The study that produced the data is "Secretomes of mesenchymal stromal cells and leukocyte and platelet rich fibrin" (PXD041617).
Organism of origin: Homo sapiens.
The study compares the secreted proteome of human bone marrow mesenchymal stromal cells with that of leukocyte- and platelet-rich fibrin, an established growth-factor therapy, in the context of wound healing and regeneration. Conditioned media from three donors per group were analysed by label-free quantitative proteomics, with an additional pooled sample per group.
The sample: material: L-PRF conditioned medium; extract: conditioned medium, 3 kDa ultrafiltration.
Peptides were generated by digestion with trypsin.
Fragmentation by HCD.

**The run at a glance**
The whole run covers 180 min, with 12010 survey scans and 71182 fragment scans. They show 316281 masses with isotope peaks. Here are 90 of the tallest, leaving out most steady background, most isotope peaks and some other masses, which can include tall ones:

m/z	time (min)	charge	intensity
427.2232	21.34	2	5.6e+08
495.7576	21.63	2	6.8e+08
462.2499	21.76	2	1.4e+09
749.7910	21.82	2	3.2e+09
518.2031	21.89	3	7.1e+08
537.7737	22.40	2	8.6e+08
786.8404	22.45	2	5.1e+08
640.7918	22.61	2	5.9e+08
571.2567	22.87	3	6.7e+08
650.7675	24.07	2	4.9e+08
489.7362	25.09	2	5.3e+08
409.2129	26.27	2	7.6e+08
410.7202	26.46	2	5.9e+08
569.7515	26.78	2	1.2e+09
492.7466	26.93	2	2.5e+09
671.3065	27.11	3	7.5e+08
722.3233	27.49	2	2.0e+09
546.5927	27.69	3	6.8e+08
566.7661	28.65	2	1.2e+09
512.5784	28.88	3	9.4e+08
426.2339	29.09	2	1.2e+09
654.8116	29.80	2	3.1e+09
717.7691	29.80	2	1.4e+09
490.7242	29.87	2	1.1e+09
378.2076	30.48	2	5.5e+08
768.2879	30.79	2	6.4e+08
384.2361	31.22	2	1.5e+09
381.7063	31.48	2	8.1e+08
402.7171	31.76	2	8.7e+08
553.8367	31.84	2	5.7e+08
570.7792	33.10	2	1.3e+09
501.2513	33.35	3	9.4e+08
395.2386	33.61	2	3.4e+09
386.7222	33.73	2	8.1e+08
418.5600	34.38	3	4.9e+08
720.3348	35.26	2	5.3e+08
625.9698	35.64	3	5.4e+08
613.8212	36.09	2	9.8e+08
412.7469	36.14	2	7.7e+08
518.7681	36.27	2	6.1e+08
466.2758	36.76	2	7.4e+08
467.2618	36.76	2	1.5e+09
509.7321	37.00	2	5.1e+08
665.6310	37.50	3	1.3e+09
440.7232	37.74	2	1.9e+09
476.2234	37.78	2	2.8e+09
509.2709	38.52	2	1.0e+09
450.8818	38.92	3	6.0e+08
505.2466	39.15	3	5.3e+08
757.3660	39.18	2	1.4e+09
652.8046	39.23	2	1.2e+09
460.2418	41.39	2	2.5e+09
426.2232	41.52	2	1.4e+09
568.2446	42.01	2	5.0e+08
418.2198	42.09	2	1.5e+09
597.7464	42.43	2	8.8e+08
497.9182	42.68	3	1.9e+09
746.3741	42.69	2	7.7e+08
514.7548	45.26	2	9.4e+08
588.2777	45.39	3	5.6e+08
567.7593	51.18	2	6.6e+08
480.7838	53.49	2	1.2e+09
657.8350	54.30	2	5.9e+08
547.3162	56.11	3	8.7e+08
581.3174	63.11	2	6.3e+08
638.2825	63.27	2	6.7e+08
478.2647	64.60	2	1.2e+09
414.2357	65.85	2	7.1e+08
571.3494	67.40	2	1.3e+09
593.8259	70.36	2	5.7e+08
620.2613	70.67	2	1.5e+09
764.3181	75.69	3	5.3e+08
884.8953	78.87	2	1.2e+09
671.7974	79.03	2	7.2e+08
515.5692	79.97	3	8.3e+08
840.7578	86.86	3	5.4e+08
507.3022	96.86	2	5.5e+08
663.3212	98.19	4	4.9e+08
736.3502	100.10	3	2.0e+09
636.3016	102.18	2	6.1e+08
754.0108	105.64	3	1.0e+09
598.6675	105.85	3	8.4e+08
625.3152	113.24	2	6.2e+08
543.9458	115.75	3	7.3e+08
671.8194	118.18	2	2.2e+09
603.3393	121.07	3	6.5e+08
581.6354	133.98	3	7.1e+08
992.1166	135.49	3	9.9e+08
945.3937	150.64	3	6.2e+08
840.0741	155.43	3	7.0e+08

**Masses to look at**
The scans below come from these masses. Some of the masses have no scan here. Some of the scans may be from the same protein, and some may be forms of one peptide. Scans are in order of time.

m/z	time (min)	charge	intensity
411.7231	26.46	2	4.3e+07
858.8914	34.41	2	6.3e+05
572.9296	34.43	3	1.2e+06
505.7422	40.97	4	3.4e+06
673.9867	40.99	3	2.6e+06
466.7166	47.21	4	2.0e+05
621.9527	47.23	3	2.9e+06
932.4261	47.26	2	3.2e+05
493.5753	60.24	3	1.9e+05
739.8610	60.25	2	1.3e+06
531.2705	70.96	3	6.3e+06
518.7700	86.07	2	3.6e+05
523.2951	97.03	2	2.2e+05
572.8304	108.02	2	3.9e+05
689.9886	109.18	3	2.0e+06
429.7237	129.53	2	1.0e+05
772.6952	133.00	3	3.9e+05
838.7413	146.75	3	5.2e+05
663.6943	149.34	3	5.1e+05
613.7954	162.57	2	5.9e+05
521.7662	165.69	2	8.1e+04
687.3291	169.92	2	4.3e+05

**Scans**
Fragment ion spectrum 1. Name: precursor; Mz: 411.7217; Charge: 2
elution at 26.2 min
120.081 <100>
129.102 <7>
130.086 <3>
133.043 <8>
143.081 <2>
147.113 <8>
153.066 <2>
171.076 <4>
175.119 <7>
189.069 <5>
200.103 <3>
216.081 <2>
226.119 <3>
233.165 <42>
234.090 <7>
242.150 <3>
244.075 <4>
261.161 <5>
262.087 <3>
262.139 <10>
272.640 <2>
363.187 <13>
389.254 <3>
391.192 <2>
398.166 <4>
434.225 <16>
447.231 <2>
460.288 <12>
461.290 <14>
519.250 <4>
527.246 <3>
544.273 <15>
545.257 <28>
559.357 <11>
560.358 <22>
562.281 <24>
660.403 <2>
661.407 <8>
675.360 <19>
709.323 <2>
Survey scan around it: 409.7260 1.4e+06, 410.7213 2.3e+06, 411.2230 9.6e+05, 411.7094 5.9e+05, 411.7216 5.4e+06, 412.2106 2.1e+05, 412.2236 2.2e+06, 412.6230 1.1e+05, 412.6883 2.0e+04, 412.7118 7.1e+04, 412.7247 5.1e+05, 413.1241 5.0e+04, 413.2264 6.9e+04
Peptide: FLQATDK - confident, 99%
Annotated peaks:
120.081 <100> = immonium F
129.102 <7> = y1-H2O
130.086 <3> = y1-NH3
133.043 <8> = ?
143.081 <2> = ?
147.113 <8> = y1
153.066 <2> = ?
171.076 <4> = ?
175.119 <7> = ?
189.069 <5> = ?
200.103 <3> = QA internal
216.081 <2> = ?
226.119 <3> = ?
233.165 <42> = a2
234.090 <7> = ?
242.150 <3> = LQ internal
244.075 <4> = ?
261.161 <5> = b2
262.087 <3> = ?
262.139 <10> = y2
272.640 <2> = y5-H2O^2
363.187 <13> = y3
389.254 <3> = ?
391.192 <2> = ?
398.166 <4> = ?
434.225 <16> = y4
447.231 <2> = ?
460.288 <12> = ?
461.290 <14> = ?
519.250 <4> = ?
527.246 <3> = ?
544.273 <15> = b5-NH3
545.257 <28> = y5-NH3
559.357 <11> = ?
560.358 <22> = ?
562.281 <24> = y5
660.403 <2> = ?
661.407 <8> = ?
675.360 <19> = y6
709.323 <2> = ?

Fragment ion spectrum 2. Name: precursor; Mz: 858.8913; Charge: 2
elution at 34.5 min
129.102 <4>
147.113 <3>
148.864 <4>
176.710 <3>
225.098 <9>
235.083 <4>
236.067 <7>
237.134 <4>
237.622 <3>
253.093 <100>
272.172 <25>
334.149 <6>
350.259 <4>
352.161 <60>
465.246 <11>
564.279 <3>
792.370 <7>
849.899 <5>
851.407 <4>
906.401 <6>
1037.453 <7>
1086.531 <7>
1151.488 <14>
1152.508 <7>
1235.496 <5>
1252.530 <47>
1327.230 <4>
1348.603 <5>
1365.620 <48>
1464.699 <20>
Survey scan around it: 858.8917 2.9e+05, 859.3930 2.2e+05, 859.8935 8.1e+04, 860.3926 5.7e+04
Peptide: DHVITNMNNNYEPR - confident, 99%
Annotated peaks:
129.102 <4> = ?
147.113 <3> = ?
148.864 <4> = ?
176.710 <3> = ?
225.098 <9> = a2
235.083 <4> = b2-H2O
236.067 <7> = ?
237.134 <4> = HV internal
237.622 <3> = ?
253.093 <100> = b2
272.172 <25> = y2
334.149 <6> = b3-H2O
350.259 <4> = ?
352.161 <60> = b3
465.246 <11> = b4
564.279 <3> = y4
792.370 <7> = y6
849.899 <5> = p-H2O^2
851.407 <4> = ?
906.401 <6> = y7
1037.453 <7> = y8
1086.531 <7> = ?
1151.488 <14> = y9
1152.508 <7> = ?
1235.496 <5> = y10-NH3
1252.530 <47> = y10
1327.230 <4> = ?
1348.603 <5> = y11-NH3
1365.620 <48> = y11
1464.699 <20> = y12

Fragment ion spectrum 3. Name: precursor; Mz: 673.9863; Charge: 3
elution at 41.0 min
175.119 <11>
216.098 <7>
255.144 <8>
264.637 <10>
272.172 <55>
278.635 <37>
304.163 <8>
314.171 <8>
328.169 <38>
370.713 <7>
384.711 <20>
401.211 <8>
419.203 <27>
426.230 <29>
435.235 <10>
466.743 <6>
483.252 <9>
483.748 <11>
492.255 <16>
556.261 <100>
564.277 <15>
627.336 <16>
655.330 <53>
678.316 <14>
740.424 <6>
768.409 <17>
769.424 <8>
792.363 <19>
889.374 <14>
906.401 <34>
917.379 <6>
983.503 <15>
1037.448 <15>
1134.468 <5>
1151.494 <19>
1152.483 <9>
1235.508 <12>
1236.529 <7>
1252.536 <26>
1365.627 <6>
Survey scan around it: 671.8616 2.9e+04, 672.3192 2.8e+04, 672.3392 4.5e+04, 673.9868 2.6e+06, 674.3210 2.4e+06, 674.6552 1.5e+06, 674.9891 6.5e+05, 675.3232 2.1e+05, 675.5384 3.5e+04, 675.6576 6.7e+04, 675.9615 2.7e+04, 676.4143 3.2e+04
Relative to scan 2, this peptide measures about 303.17 Da heavier. The peaks in common include scan 2's y2, y4, y6, y7, y8, y9, y10 and y11. Shifted by that mass: scan 2's b2 to 556.261 (b4 here), b3 to 655.330 (b5 here), b4 to 768.409 (b6 here).
Peptide: RFDHVITNMNNNYEPR - confident, 99%
Annotated peaks:
175.119 <11> = y1
216.098 <7> = TN internal
255.144 <8> = y2-NH3
264.637 <10> = ?
272.172 <55> = y2
278.635 <37> = b4^2
304.163 <8> = ?
314.171 <8> = ?
328.169 <38> = b5^2
370.713 <7> = ?
384.711 <20> = b6^2
401.211 <8> = y3
419.203 <27> = b3
426.230 <29> = b7-H2O^2
435.235 <10> = b7^2
466.743 <6> = ?
483.252 <9> = b8-H2O^2
483.748 <11> = b8-NH3^2
492.255 <16> = b8^2
556.261 <100> = b4
564.277 <15> = y4
627.336 <16> = a5
655.330 <53> = b5
678.316 <14> = y5
740.424 <6> = a6
768.409 <17> = b6
769.424 <8> = ?
792.363 <19> = y6
889.374 <14> = y7-NH3
906.401 <34> = y7
917.379 <6> = ?
983.503 <15> = b8
1037.448 <15> = y8
1134.468 <5> = y9-NH3
1151.494 <19> = y9
1152.483 <9> = ?
1235.508 <12> = y10-NH3
1236.529 <7> = ?
1252.536 <26> = y10
1365.627 <6> = y11

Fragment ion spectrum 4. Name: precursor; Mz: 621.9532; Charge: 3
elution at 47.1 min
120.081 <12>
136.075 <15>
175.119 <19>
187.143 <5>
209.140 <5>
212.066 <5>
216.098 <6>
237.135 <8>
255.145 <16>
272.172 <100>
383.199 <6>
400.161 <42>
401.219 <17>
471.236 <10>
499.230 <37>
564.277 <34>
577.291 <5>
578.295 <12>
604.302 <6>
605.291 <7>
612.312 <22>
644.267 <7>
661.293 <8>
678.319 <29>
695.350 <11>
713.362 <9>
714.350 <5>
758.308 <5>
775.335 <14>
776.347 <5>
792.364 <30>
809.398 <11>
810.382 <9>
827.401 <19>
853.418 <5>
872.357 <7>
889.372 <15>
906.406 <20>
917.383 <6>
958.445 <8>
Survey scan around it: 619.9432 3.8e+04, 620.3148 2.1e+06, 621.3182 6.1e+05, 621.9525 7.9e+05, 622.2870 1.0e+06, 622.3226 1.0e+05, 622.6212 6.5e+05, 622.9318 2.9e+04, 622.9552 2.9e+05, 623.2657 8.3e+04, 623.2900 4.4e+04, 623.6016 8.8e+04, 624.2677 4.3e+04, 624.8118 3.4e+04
Against scan 2, this peptide measures about 147.07 Da heavier. The peaks in common include that scan's y2, y4, y6 and y7. Moved by the same mass: scan 2's b2 to 400.161 (b3 here), b3 to 499.230 (b4 here), b4 to 612.312 (b5 here).
Peptide: FDHVITNMNNNYEPR - confident, 99%
Annotated peaks:
120.081 <12> = immonium F
136.075 <15> = immonium Y
175.119 <19> = y1
187.143 <5> = ?
209.140 <5> = HV-CO internal
212.066 <5> = ?
216.098 <6> = TN internal
237.135 <8> = HV internal
255.145 <16> = y2-NH3
272.172 <100> = y2
383.199 <6> = y3-H2O
400.161 <42> = b3
401.219 <17> = ?
471.236 <10> = a4
499.230 <37> = b4
564.277 <34> = y4
577.291 <5> = ?
578.295 <12> = ?
604.302 <6> = ?
605.291 <7> = ?
612.312 <22> = b5
644.267 <7> = ?
661.293 <8> = y5-NH3
678.319 <29> = y5
695.350 <11> = b6-H2O
713.362 <9> = b6
714.350 <5> = ?
758.308 <5> = ?
775.335 <14> = y6-NH3
776.347 <5> = ?
792.364 <30> = y6
809.398 <11> = b7-H2O
810.382 <9> = b7-NH3
827.401 <19> = b7
853.418 <5> = ?
872.357 <7> = ?
889.372 <15> = y7-NH3
906.406 <20> = y7
917.383 <6> = ?
958.445 <8> = b8

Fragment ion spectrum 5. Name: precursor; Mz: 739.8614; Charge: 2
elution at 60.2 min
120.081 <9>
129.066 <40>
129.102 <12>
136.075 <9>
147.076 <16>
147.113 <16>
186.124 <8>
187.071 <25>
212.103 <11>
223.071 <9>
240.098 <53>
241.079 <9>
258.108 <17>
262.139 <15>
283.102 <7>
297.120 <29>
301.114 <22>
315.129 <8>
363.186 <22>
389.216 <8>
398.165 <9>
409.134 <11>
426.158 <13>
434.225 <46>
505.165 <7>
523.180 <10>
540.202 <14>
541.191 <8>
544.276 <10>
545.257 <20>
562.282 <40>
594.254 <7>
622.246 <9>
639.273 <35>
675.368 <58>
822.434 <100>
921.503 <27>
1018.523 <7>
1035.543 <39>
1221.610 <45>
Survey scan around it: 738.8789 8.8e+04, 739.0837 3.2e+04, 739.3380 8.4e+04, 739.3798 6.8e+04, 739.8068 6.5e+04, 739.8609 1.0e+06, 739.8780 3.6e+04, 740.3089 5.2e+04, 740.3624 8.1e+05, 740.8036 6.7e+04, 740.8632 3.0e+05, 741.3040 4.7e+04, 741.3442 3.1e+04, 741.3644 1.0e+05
Against scan 1, this peptide measures about 656.28 Da heavier. Recurring here: scan 1's y1, y2, y3, y4, y5 and y6.
Peptide: EQGENVFLQATDK - confident, 99%
Annotated peaks:
120.081 <9> = immonium F
129.066 <40> = ?
129.102 <12> = y1-H2O
136.075 <9> = ?
147.076 <16> = ?
147.113 <16> = y1
186.124 <8> = ?
187.071 <25> = GE internal
212.103 <11> = ?
223.071 <9> = ?
240.098 <53> = b2-H2O
241.079 <9> = b2-NH3
258.108 <17> = b2
262.139 <15> = y2
283.102 <7> = GEN-H2O internal
297.120 <29> = b3-H2O
301.114 <22> = GEN internal
315.129 <8> = b3
363.186 <22> = y3
389.216 <8> = FLQ internal
398.165 <9> = ?
409.134 <11> = ?
426.158 <13> = b4-H2O
434.225 <46> = y4
505.165 <7> = ?
523.180 <10> = ?
540.202 <14> = b5-H2O
541.191 <8> = b5-NH3
544.276 <10> = y5-H2O
545.257 <20> = y5-NH3
562.282 <40> = y5
594.254 <7> = ?
622.246 <9> = ?
639.273 <35> = b6-H2O
675.368 <58> = y6
822.434 <100> = y7
921.503 <27> = y8
1018.523 <7> = y9-NH3
1035.543 <39> = y9
1221.610 <45> = y11

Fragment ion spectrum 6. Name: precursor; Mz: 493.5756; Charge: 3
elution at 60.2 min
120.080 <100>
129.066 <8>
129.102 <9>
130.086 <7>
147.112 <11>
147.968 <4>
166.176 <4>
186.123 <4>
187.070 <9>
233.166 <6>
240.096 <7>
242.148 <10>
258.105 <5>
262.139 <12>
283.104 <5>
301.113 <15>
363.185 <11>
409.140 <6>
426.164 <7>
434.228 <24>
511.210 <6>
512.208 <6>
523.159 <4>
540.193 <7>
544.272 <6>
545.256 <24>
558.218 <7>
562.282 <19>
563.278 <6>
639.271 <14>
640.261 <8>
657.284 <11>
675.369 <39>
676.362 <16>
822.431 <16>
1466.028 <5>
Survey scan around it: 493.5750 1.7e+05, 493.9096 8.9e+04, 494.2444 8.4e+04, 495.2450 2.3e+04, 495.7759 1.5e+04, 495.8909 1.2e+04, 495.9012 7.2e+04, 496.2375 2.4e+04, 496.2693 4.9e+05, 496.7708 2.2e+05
The same neutral mass as scan 5, in a different charge state and at about the same time. Shared peaks include scan 5's b2, y1, y2, y3, y4, y5, y6 and y7.
Peptide: EQGENVFLQATDK - confident, 99%
Annotated peaks:
120.080 <100> = immonium F
129.066 <8> = ?
129.102 <9> = y1-H2O
130.086 <7> = y1-NH3
147.112 <11> = y1
147.968 <4> = ?
166.176 <4> = ?
186.123 <4> = ?
187.070 <9> = GE internal
233.166 <6> = ?
240.096 <7> = b2-H2O
242.148 <10> = LQ internal
258.105 <5> = b2
262.139 <12> = y2
283.104 <5> = GEN-H2O internal
301.113 <15> = GEN internal
363.185 <11> = y3
409.140 <6> = ?
426.164 <7> = b4-H2O
434.228 <24> = y4
511.210 <6> = ?
512.208 <6> = ?
523.159 <4> = ?
540.193 <7> = ?
544.272 <6> = y5-H2O
545.256 <24> = y5-NH3
558.218 <7> = b5
562.282 <19> = y5
563.278 <6> = ?
639.271 <14> = b6-H2O
640.261 <8> = b6-NH3
657.284 <11> = b6
675.369 <39> = y6
676.362 <16> = ?
822.431 <16> = y7
1466.028 <5> = ?

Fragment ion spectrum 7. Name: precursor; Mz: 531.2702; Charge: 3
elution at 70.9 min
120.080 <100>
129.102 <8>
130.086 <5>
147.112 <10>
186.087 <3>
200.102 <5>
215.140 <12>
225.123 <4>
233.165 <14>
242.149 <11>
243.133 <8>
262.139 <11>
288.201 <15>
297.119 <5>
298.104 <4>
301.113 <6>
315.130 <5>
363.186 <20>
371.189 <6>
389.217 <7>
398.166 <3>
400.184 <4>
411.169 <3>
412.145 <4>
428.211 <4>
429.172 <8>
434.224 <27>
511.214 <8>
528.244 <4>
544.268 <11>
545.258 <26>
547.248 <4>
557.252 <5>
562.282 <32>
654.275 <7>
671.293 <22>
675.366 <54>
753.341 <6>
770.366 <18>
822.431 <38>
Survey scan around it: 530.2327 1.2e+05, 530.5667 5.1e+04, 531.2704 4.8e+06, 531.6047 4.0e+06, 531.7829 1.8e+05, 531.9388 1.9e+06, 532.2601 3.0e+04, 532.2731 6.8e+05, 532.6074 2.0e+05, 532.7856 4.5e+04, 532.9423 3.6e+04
Relative to scan 5, the neutral mass is about 113.08 Da heavier. Recurring here: that scan's y1, y2, y3, y4, y5, y6 and y7. Moved by the same mass: scan 5's b2 to 371.189 (b3 here), b3 to 428.211 (b4 here).
Peptide: LEQGENVFLQATDK - confident, 99%
Annotated peaks:
120.080 <100> = immonium F
129.102 <8> = y1-H2O
130.086 <5> = y1-NH3
147.112 <10> = y1
186.087 <3> = QG internal
200.102 <5> = QA internal
215.140 <12> = a2
225.123 <4> = b2-H2O
233.165 <14> = ?
242.149 <11> = LQ internal
243.133 <8> = b2
262.139 <11> = y2
288.201 <15> = ?
297.119 <5> = EQG-H2O internal
298.104 <4> = ?
301.113 <6> = GEN internal
315.130 <5> = EQG internal
363.186 <20> = y3
371.189 <6> = b3
389.217 <7> = FLQ internal
398.166 <3> = ?
400.184 <4> = GENV internal
411.169 <3> = ?
412.145 <4> = ?
428.211 <4> = b4
429.172 <8> = QGEN internal
434.224 <27> = y4
511.214 <8> = ?
528.244 <4> = ?
544.268 <11> = y5-H2O
545.258 <26> = y5-NH3
547.248 <4> = ?
557.252 <5> = b5
562.282 <32> = y5
654.275 <7> = b6-NH3
671.293 <22> = b6
675.366 <54> = y6
753.341 <6> = b7-NH3
770.366 <18> = b7
822.431 <38> = y7

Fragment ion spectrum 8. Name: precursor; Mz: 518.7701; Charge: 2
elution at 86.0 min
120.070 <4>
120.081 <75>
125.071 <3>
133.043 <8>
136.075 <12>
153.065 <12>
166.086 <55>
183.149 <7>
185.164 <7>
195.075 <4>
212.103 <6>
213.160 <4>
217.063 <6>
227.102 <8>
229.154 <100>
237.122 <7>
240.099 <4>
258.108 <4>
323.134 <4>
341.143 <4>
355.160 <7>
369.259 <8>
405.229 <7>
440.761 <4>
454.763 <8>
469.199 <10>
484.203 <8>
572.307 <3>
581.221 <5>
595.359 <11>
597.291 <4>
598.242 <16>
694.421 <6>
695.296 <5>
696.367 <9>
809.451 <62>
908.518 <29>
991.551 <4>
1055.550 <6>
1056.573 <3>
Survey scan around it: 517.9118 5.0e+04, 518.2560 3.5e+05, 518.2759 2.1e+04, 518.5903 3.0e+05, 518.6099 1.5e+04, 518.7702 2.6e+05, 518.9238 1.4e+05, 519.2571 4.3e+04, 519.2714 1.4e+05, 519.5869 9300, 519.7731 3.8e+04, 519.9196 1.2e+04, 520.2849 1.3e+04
Peptide: NPEQEPIPI - confident, 99%
Annotated peaks:
120.070 <4> = ?
120.081 <75> = ?
125.071 <3> = ?
133.043 <8> = ?
136.075 <12> = ?
153.065 <12> = ?
166.086 <55> = ?
183.149 <7> = ?
185.164 <7> = ?
195.075 <4> = b2-NH3
212.103 <6> = b2
213.160 <4> = ?
217.063 <6> = ?
227.102 <8> = ?
229.154 <100> = y2
237.122 <7> = ?
240.099 <4> = ?
258.108 <4> = ?
323.134 <4> = b3-H2O
341.143 <4> = b3
355.160 <7> = PEQ internal
369.259 <8> = ?
405.229 <7> = ?
440.761 <4> = ?
454.763 <8> = ?
469.199 <10> = b4
484.203 <8> = PEQE internal
572.307 <3> = ?
581.221 <5> = b5-NH3
595.359 <11> = ?
597.291 <4> = ?
598.242 <16> = b5
694.421 <6> = ?
695.296 <5> = b6
696.367 <9> = ?
809.451 <62> = ?
908.518 <29> = ?
991.551 <4> = ?
1055.550 <6> = ?
1056.573 <3> = ?

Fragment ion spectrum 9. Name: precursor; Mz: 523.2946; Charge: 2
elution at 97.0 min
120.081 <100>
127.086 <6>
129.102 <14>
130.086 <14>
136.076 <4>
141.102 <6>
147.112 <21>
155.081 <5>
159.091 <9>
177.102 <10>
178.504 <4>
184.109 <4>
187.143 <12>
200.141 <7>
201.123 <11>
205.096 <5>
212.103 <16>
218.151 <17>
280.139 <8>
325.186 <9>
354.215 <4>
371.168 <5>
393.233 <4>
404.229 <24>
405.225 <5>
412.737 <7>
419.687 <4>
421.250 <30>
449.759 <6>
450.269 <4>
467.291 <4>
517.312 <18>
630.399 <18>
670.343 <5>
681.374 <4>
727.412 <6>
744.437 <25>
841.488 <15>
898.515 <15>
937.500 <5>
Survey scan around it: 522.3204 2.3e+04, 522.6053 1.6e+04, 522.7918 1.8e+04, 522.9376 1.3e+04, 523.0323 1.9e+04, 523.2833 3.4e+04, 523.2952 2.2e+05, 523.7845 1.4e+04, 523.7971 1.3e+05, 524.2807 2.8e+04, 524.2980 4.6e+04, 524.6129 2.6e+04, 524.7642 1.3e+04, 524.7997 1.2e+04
Peptide: FGPNLLWAK - confident, 99%
Annotated peaks:
120.081 <100> = immonium F
127.086 <6> = GP-CO internal
129.102 <14> = y1-H2O
130.086 <14> = y1-NH3
136.076 <4> = ?
141.102 <6> = ?
147.112 <21> = y1
155.081 <5> = GP internal
159.091 <9> = immonium W
177.102 <10> = a2
178.504 <4> = ?
184.109 <4> = PN-CO internal
187.143 <12> = ?
200.141 <7> = y2-H2O
201.123 <11> = y2-NH3
205.096 <5> = b2
212.103 <16> = PN internal
218.151 <17> = y2
280.139 <8> = ?
325.186 <9> = PNL internal
354.215 <4> = ?
371.168 <5> = ?
393.233 <4> = ?
404.229 <24> = y3
405.225 <5> = ?
412.737 <7> = y7-NH3^2
419.687 <4> = ?
421.250 <30> = y7^2
449.759 <6> = y8^2
450.269 <4> = ?
467.291 <4> = ?
517.312 <18> = y4
630.399 <18> = y5
670.343 <5> = ?
681.374 <4> = ?
727.412 <6> = y6-NH3
744.437 <25> = y6
841.488 <15> = y7
898.515 <15> = y8
937.500 <5> = ?

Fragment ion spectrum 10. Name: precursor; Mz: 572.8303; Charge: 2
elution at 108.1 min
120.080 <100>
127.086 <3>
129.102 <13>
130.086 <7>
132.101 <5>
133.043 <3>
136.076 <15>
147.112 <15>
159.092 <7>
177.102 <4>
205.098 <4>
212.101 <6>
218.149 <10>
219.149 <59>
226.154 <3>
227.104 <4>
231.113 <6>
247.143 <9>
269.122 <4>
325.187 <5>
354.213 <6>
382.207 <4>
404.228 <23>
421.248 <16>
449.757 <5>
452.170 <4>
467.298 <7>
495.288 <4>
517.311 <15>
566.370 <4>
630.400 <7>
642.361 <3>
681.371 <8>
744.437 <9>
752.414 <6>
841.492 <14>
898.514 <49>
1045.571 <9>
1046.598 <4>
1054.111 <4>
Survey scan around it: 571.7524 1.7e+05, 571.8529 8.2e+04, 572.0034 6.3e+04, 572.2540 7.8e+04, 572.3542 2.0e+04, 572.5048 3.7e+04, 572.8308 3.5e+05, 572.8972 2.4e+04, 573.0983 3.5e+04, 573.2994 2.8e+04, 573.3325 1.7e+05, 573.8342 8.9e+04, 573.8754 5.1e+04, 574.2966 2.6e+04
Compared with scan 9, this peptide measures about 99.07 Da heavier. Shared peaks include scan 9's y3, y4, y5, y6, y7, y7^2, y8 and y8^2.
Peptide: VFGPNLLWAK - confident, 99%
Annotated peaks:
120.080 <100> = immonium F
127.086 <3> = ?
129.102 <13> = y1-H2O
130.086 <7> = y1-NH3
132.101 <5> = ?
133.043 <3> = ?
136.076 <15> = ?
147.112 <15> = y1
159.092 <7> = immonium W
177.102 <4> = FG-CO internal
205.098 <4> = FG internal
212.101 <6> = PN internal
218.149 <10> = y2
219.149 <59> = a2
226.154 <3> = ?
227.104 <4> = ?
231.113 <6> = ?
247.143 <9> = b2
269.122 <4> = GPN internal
325.187 <5> = PNL internal
354.213 <6> = ?
382.207 <4> = GPNL internal
404.228 <23> = y3
421.248 <16> = y7^2
449.757 <5> = y8^2
452.170 <4> = ?
467.298 <7> = ?
495.288 <4> = ?
517.311 <15> = y4
566.370 <4> = ?
630.400 <7> = y5
642.361 <3> = ?
681.371 <8> = ?
744.437 <9> = y6
752.414 <6> = ?
841.492 <14> = y7
898.514 <49> = y8
1045.571 <9> = y9
1046.598 <4> = ?
1054.111 <4> = ?

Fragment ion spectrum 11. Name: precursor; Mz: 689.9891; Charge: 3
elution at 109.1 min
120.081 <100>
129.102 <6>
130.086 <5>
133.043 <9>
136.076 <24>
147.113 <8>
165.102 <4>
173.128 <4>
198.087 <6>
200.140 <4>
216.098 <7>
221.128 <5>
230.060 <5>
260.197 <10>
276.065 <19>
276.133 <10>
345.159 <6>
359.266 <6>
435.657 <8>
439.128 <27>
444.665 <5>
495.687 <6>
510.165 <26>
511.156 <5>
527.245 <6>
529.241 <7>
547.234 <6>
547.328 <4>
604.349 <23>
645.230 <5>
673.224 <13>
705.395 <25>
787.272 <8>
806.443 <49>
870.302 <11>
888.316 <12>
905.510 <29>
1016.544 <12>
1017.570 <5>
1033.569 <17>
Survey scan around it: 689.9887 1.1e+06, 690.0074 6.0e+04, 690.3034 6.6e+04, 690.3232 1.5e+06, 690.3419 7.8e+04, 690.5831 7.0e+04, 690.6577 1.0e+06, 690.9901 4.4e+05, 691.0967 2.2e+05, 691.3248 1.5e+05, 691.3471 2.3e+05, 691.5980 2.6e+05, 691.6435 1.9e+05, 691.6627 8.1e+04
Peptide: C(cam)DYAYNTFQVTTGGMVLK - confident, 99%
Annotated peaks:
120.081 <100> = immonium F
129.102 <6> = y1-H2O
130.086 <5> = y1-NH3
133.043 <9> = a1
136.076 <24> = immonium Y
147.113 <8> = y1
165.102 <4> = ?
173.128 <4> = ?
198.087 <6> = NT-H2O internal
200.140 <4> = ?
216.098 <7> = NT internal
221.128 <5> = ?
230.060 <5> = ?
260.197 <10> = y2
276.065 <19> = b2
276.133 <10> = FQ internal
345.159 <6> = GGMV internal
359.266 <6> = y3
435.657 <8> = ?
439.128 <27> = b3
444.665 <5> = ?
495.687 <6> = ?
510.165 <26> = b4
511.156 <5> = ?
527.245 <6> = ?
529.241 <7> = ?
547.234 <6> = ?
547.328 <4> = y5
604.349 <23> = y6
645.230 <5> = a5
673.224 <13> = b5
705.395 <25> = y7
787.272 <8> = b6
806.443 <49> = y8
870.302 <11> = b7-H2O
888.316 <12> = b7
905.510 <29> = y9
1016.544 <12> = y10-NH3
1017.570 <5> = ?
1033.569 <17> = y10

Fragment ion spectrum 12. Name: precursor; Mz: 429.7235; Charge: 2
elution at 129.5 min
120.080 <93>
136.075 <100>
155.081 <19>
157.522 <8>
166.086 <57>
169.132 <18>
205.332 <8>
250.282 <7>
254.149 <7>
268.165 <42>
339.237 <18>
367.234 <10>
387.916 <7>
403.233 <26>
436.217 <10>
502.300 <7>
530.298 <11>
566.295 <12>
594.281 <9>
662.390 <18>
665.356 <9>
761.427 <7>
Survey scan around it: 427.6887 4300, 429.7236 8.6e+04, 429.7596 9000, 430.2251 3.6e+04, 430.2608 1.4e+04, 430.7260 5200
Peptide: VPGLYYF - probable, 95%
Annotated peaks:
120.080 <93> = immonium F
136.075 <100> = immonium Y
155.081 <19> = PG internal
157.522 <8> = ?
166.086 <57> = y1
169.132 <18> = a2
205.332 <8> = ?
250.282 <7> = ?
254.149 <7> = b3
268.165 <42> = PGL internal
339.237 <18> = a4
367.234 <10> = b4
387.916 <7> = ?
403.233 <26> = ?
436.217 <10> = ?
502.300 <7> = a5
530.298 <11> = b5
566.295 <12> = ?
594.281 <9> = ?
662.390 <18> = ?
665.356 <9> = ?
761.427 <7> = ?

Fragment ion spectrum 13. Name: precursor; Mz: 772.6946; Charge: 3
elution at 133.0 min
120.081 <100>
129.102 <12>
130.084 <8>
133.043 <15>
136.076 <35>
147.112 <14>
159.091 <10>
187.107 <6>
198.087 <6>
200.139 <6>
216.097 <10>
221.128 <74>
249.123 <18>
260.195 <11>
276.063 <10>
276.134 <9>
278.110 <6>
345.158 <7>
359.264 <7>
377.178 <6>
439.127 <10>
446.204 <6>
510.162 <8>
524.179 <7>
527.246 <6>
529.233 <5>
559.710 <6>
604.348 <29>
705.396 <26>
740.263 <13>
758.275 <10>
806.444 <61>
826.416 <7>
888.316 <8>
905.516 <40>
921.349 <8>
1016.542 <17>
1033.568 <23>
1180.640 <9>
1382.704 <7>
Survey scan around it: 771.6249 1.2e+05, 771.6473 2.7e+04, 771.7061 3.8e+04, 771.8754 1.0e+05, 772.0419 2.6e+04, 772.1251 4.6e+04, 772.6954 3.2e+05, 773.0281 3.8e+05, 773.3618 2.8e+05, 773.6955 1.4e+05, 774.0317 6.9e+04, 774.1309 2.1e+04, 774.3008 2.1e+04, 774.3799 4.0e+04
Against scan 11, the neutral mass is about 248.12 Da heavier. The peaks in common include that scan's y1, y2, y3, y6, y7, y8, y9 and y10. Shifted by that mass: that scan's b2 to 524.179 (b4 here), b4 to 758.275 (b6 here), b5 to 921.349 (b7 here).
Peptide: TFC(cam)DYAYNTFQVTTGGMVLK - confident, 99%
Annotated peaks:
120.081 <100> = immonium F
129.102 <12> = y1-H2O
130.084 <8> = y1-NH3
133.043 <15> = immonium C(cam)
136.076 <35> = immonium Y
147.112 <14> = y1
159.091 <10> = ?
187.107 <6> = ?
198.087 <6> = NT-H2O internal
200.139 <6> = ?
216.097 <10> = NT internal
221.128 <74> = a2
249.123 <18> = b2
260.195 <11> = y2
276.063 <10> = C(cam)D internal
276.134 <9> = FQ internal
278.110 <6> = YN internal
345.158 <7> = GGMV internal
359.264 <7> = y3
377.178 <6> = TFQ internal
439.127 <10> = C(cam)DY internal
446.204 <6> = ?
510.162 <8> = C(cam)DYA internal
524.179 <7> = b4
527.246 <6> = ?
529.233 <5> = ?
559.710 <6> = ?
604.348 <29> = y6
705.396 <26> = y7
740.263 <13> = b6-H2O
758.275 <10> = b6
806.444 <61> = y8
826.416 <7> = ?
888.316 <8> = ?
905.516 <40> = y9
921.349 <8> = b7
1016.542 <17> = y10-NH3
1033.568 <23> = y10
1180.640 <9> = y11
1382.704 <7> = ?

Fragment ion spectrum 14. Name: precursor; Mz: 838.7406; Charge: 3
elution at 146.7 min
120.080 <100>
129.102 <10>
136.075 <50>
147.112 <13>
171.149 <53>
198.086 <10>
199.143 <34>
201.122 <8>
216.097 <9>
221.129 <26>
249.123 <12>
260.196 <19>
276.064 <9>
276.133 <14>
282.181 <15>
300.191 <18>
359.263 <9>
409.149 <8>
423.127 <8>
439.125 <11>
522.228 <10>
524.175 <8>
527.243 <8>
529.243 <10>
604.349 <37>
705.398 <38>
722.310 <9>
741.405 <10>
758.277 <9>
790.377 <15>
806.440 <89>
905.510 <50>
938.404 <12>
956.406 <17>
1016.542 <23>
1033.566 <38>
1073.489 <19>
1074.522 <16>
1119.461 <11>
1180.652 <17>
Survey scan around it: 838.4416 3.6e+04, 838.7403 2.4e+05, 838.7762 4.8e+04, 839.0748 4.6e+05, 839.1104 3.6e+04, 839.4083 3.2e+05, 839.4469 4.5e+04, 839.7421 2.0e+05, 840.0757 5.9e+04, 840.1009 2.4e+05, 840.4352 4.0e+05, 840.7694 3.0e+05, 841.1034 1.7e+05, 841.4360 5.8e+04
Relative to scan 13, the neutral mass is about 198.14 Da heavier. The peaks in common include scan 13's y1, y2, y3, y6, y7, y8, y9 and y10. Shifted by that mass: that scan's b4 to 722.310 (b6 here), b6 to 956.406 (b8 here).
Peptide: VVTFC(cam)DYAYNTFQVTTGGMVLK - confident, 99%
Annotated peaks:
120.080 <100> = immonium F
129.102 <10> = y1-H2O
136.075 <50> = immonium Y
147.112 <13> = y1
171.149 <53> = a2
198.086 <10> = NT-H2O internal
199.143 <34> = b2
201.122 <8> = VT internal
216.097 <9> = NT internal
221.129 <26> = TF-CO internal
249.123 <12> = TF internal
260.196 <19> = y2
276.064 <9> = C(cam)D internal
276.133 <14> = FQ internal
282.181 <15> = b3-H2O
300.191 <18> = b3
359.263 <9> = y3
409.149 <8> = TFC(cam) internal
423.127 <8> = ?
439.125 <11> = C(cam)DY internal
522.228 <10> = ?
524.175 <8> = TFC(cam)D internal
527.243 <8> = ?
529.243 <10> = ?
604.349 <37> = y6
705.398 <38> = y7
722.310 <9> = b6
741.405 <10> = ?
758.277 <9> = ?
790.377 <15> = ?
806.440 <89> = y8
905.510 <50> = y9
938.404 <12> = b8-H2O
956.406 <17> = b8
1016.542 <23> = y10-NH3
1033.566 <38> = y10
1073.489 <19> = ?
1074.522 <16> = ?
1119.461 <11> = ?
1180.652 <17> = ?

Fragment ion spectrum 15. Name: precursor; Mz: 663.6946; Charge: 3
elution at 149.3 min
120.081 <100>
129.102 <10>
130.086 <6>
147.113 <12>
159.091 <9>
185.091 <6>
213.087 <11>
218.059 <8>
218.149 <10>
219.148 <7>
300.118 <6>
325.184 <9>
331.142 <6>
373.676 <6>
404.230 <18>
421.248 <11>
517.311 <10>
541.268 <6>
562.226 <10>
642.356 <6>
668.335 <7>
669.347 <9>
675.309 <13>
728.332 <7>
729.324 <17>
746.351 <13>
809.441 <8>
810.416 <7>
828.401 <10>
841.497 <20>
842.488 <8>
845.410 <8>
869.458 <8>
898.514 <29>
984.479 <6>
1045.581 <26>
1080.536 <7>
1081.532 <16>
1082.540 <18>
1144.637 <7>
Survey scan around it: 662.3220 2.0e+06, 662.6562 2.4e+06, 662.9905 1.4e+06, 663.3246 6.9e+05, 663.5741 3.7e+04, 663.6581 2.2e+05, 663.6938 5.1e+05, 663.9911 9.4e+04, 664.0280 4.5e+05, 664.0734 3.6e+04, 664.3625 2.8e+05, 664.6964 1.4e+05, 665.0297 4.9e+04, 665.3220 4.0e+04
Relative to scan 10, this peptide measures about 844.42 Da heavier. Recurring here: that scan's y1, y2, y3, y4, y7, y7^2, y8 and y9.
Peptide: MTNTNLAVVFGPNLLWAK - confident, 99%
Annotated peaks:
120.081 <100> = immonium F
129.102 <10> = y1-H2O
130.086 <6> = y1-NH3
147.113 <12> = y1
159.091 <9> = immonium W
185.091 <6> = ?
213.087 <11> = ?
218.059 <8> = ?
218.149 <10> = y2
219.148 <7> = ?
300.118 <6> = ?
325.184 <9> = PNL internal
331.142 <6> = ?
373.676 <6> = ?
404.230 <18> = y3
421.248 <11> = y7^2
517.311 <10> = y4
541.268 <6> = ?
562.226 <10> = b5
642.356 <6> = ?
668.335 <7> = ?
669.347 <9> = ?
675.309 <13> = b6
728.332 <7> = b7-H2O
729.324 <17> = b7-NH3
746.351 <13> = b7
809.441 <8> = ?
810.416 <7> = ?
828.401 <10> = b8-NH3
841.497 <20> = y7
842.488 <8> = ?
845.410 <8> = b8
869.458 <8> = ?
898.514 <29> = y8
984.479 <6> = ?
1045.581 <26> = y9
1080.536 <7> = ?
1081.532 <16> = ?
1082.540 <18> = ?
1144.637 <7> = y10

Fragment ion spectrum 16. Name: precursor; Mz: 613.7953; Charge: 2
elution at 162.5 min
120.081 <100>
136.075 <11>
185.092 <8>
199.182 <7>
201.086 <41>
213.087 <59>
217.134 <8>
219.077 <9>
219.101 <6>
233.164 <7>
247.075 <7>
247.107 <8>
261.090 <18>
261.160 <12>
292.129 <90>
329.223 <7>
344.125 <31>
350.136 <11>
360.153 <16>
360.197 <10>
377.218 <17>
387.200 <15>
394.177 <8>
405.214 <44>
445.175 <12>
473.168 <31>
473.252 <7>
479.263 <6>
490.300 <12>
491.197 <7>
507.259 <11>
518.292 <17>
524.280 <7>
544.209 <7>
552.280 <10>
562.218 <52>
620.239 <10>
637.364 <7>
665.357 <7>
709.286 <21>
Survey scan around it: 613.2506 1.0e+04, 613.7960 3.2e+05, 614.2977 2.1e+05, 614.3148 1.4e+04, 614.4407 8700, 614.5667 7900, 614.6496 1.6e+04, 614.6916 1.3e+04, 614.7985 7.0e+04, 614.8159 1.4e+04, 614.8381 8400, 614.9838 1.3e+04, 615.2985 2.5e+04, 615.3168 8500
Peptide: SGFLLFPDMEA - probable, 90%
Annotated peaks:
120.081 <100> = immonium F
136.075 <11> = ?
185.092 <8> = PD-CO internal
199.182 <7> = ?
201.086 <41> = y2-H2O
213.087 <59> = PD internal
217.134 <8> = ?
219.077 <9> = DM-CO internal
219.101 <6> = y2
233.164 <7> = FL-CO internal
247.075 <7> = DM internal
247.107 <8> = ?
261.090 <18> = ME internal
261.160 <12> = FL internal
292.129 <90> = b3
329.223 <7> = ?
344.125 <31> = PDM internal
350.136 <11> = y3
360.153 <16> = FPD internal
360.197 <10> = ?
377.218 <17> = a4
387.200 <15> = b4-H2O
394.177 <8> = ?
405.214 <44> = b4
445.175 <12> = ?
473.168 <31> = PDME internal
473.252 <7> = ?
479.263 <6> = ?
490.300 <12> = a5
491.197 <7> = FPDM internal
507.259 <11> = ?
518.292 <17> = b5
524.280 <7> = ?
544.209 <7> = y5-H2O
552.280 <10> = ?
562.218 <52> = y5
620.239 <10> = ?
637.364 <7> = ?
665.357 <7> = b6
709.286 <21> = y6

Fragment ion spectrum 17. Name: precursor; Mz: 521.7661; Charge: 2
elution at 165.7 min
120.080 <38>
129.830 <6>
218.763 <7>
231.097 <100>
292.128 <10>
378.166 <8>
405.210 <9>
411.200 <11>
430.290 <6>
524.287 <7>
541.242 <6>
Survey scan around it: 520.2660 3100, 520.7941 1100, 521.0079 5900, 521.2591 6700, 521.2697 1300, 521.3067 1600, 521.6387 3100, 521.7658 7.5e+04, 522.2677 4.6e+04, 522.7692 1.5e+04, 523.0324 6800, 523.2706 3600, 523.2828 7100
Peptide: FSGFLLFPD - possible, 60%; else another sequence or form - possible, 40%
Annotated peaks:
120.080 <38> = immonium F
129.830 <6> = ?
218.763 <7> = ?
231.097 <100> = y2
292.128 <10> = b3
378.166 <8> = y3
405.210 <9> = SGFL internal
411.200 <11> = ?
430.290 <6> = ?
524.287 <7> = ?
541.242 <6> = ?

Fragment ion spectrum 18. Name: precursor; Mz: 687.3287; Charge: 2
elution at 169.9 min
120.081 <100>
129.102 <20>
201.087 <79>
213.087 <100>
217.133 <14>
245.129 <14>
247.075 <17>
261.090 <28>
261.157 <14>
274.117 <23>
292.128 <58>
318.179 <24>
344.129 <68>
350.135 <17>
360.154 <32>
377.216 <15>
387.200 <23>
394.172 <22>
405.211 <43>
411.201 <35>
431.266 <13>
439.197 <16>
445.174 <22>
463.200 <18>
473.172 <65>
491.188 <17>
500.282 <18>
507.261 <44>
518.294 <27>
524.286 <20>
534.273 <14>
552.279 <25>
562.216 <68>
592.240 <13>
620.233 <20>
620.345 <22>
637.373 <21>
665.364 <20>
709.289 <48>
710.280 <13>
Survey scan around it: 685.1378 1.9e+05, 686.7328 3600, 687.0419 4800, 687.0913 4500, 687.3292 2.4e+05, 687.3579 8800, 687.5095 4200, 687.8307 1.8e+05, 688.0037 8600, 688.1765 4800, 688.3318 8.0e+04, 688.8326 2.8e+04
Compared with scan 16, the neutral mass is about 147.07 Da heavier. The peaks in common include scan 16's y3, y5 and y6. Shifted by that mass: scan 16's b3 to 439.197 (b4 here), b4 to 552.279 (b5 here), b5 to 665.364 (b6 here).
Peptide: FSGFLLFPDMEA - confident, 99%
Annotated peaks:
120.081 <100> = immonium F
129.102 <20> = ?
201.087 <79> = y2-H2O
213.087 <100> = ?
217.133 <14> = ?
245.129 <14> = ?
247.075 <17> = ?
261.090 <28> = ?
261.157 <14> = ?
274.117 <23> = b3-H2O
292.128 <58> = b3
318.179 <24> = GFL internal
344.129 <68> = PDM internal
350.135 <17> = y3
360.154 <32> = FPD internal
377.216 <15> = ?
387.200 <23> = ?
394.172 <22> = ?
405.211 <43> = SGFL internal
411.201 <35> = a4
431.266 <13> = GFLL internal
439.197 <16> = b4
445.174 <22> = ?
463.200 <18> = ?
473.172 <65> = PDME internal
491.188 <17> = ?
500.282 <18> = ?
507.261 <44> = ?
518.294 <27> = ?
524.286 <20> = a5
534.273 <14> = b5-H2O
552.279 <25> = b5
562.216 <68> = y5
592.240 <13> = ?
620.233 <20> = ?
620.345 <22> = ?
637.373 <21> = a6
665.364 <20> = b6
709.289 <48> = y6
710.280 <13> = ?

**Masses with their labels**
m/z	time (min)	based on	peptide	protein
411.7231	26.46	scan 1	FLQATDK	C1QB
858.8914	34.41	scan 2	DHVITNMNNNYEPR	C1QB
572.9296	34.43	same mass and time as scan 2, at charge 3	DHVITNMNNNYEPR	C1QB
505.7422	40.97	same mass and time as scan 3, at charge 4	RFDHVITNMNNNYEPR	C1QB
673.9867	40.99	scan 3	RFDHVITNMNNNYEPR	C1QB
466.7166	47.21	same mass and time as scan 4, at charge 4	FDHVITNMNNNYEPR	C1QB
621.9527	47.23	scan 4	FDHVITNMNNNYEPR	C1QB
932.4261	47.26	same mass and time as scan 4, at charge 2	FDHVITNMNNNYEPR	C1QB
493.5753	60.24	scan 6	EQGENVFLQATDK	C1QB
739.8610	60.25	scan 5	EQGENVFLQATDK	C1QB
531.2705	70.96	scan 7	LEQGENVFLQATDK	C1QB
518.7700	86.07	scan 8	NPEQEPIPI	ARHGAP1
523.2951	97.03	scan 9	FGPNLLWAK	ARHGAP1
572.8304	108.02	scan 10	VFGPNLLWAK	ARHGAP1
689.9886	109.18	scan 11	C(cam)DYAYNTFQVTTGGMVLK	C1QB
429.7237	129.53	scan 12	VPGLYYF	C1QB (or a close relative)
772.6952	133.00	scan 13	TFC(cam)DYAYNTFQVTTGGMVLK	C1QB
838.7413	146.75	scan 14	VVTFC(cam)DYAYNTFQVTTGGMVLK	C1QB
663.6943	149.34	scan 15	MTNTNLAVVFGPNLLWAK	ARHGAP1
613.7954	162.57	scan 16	SGFLLFPDMEA	C1QB
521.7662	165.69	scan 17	FSGFLLFPD (uncertain)	C1QB (or a close relative), if the peptide is right
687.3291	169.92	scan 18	FSGFLLFPDMEA	C1QB

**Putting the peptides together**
- Scans 1, 2, 3, 4, 5, 6, 7, 11, 12, 13, 14, 16 and 18: 12 peptides of Complement C1q subcomponent subunit B (C1QB, P02746). These scans cover residues 141-156, 164-170, 194-229 and 242-253 of its 253 residues. 1 of the peptides could also come from a close relative. Scan 17 may belong here too.
- Scans 8, 9, 10 and 15: 4 peptides of Rho GTPase-activating protein 1 (ARHGAP1, Q07960). These scans cover residues 253-261 and 387-404 of its 439 residues.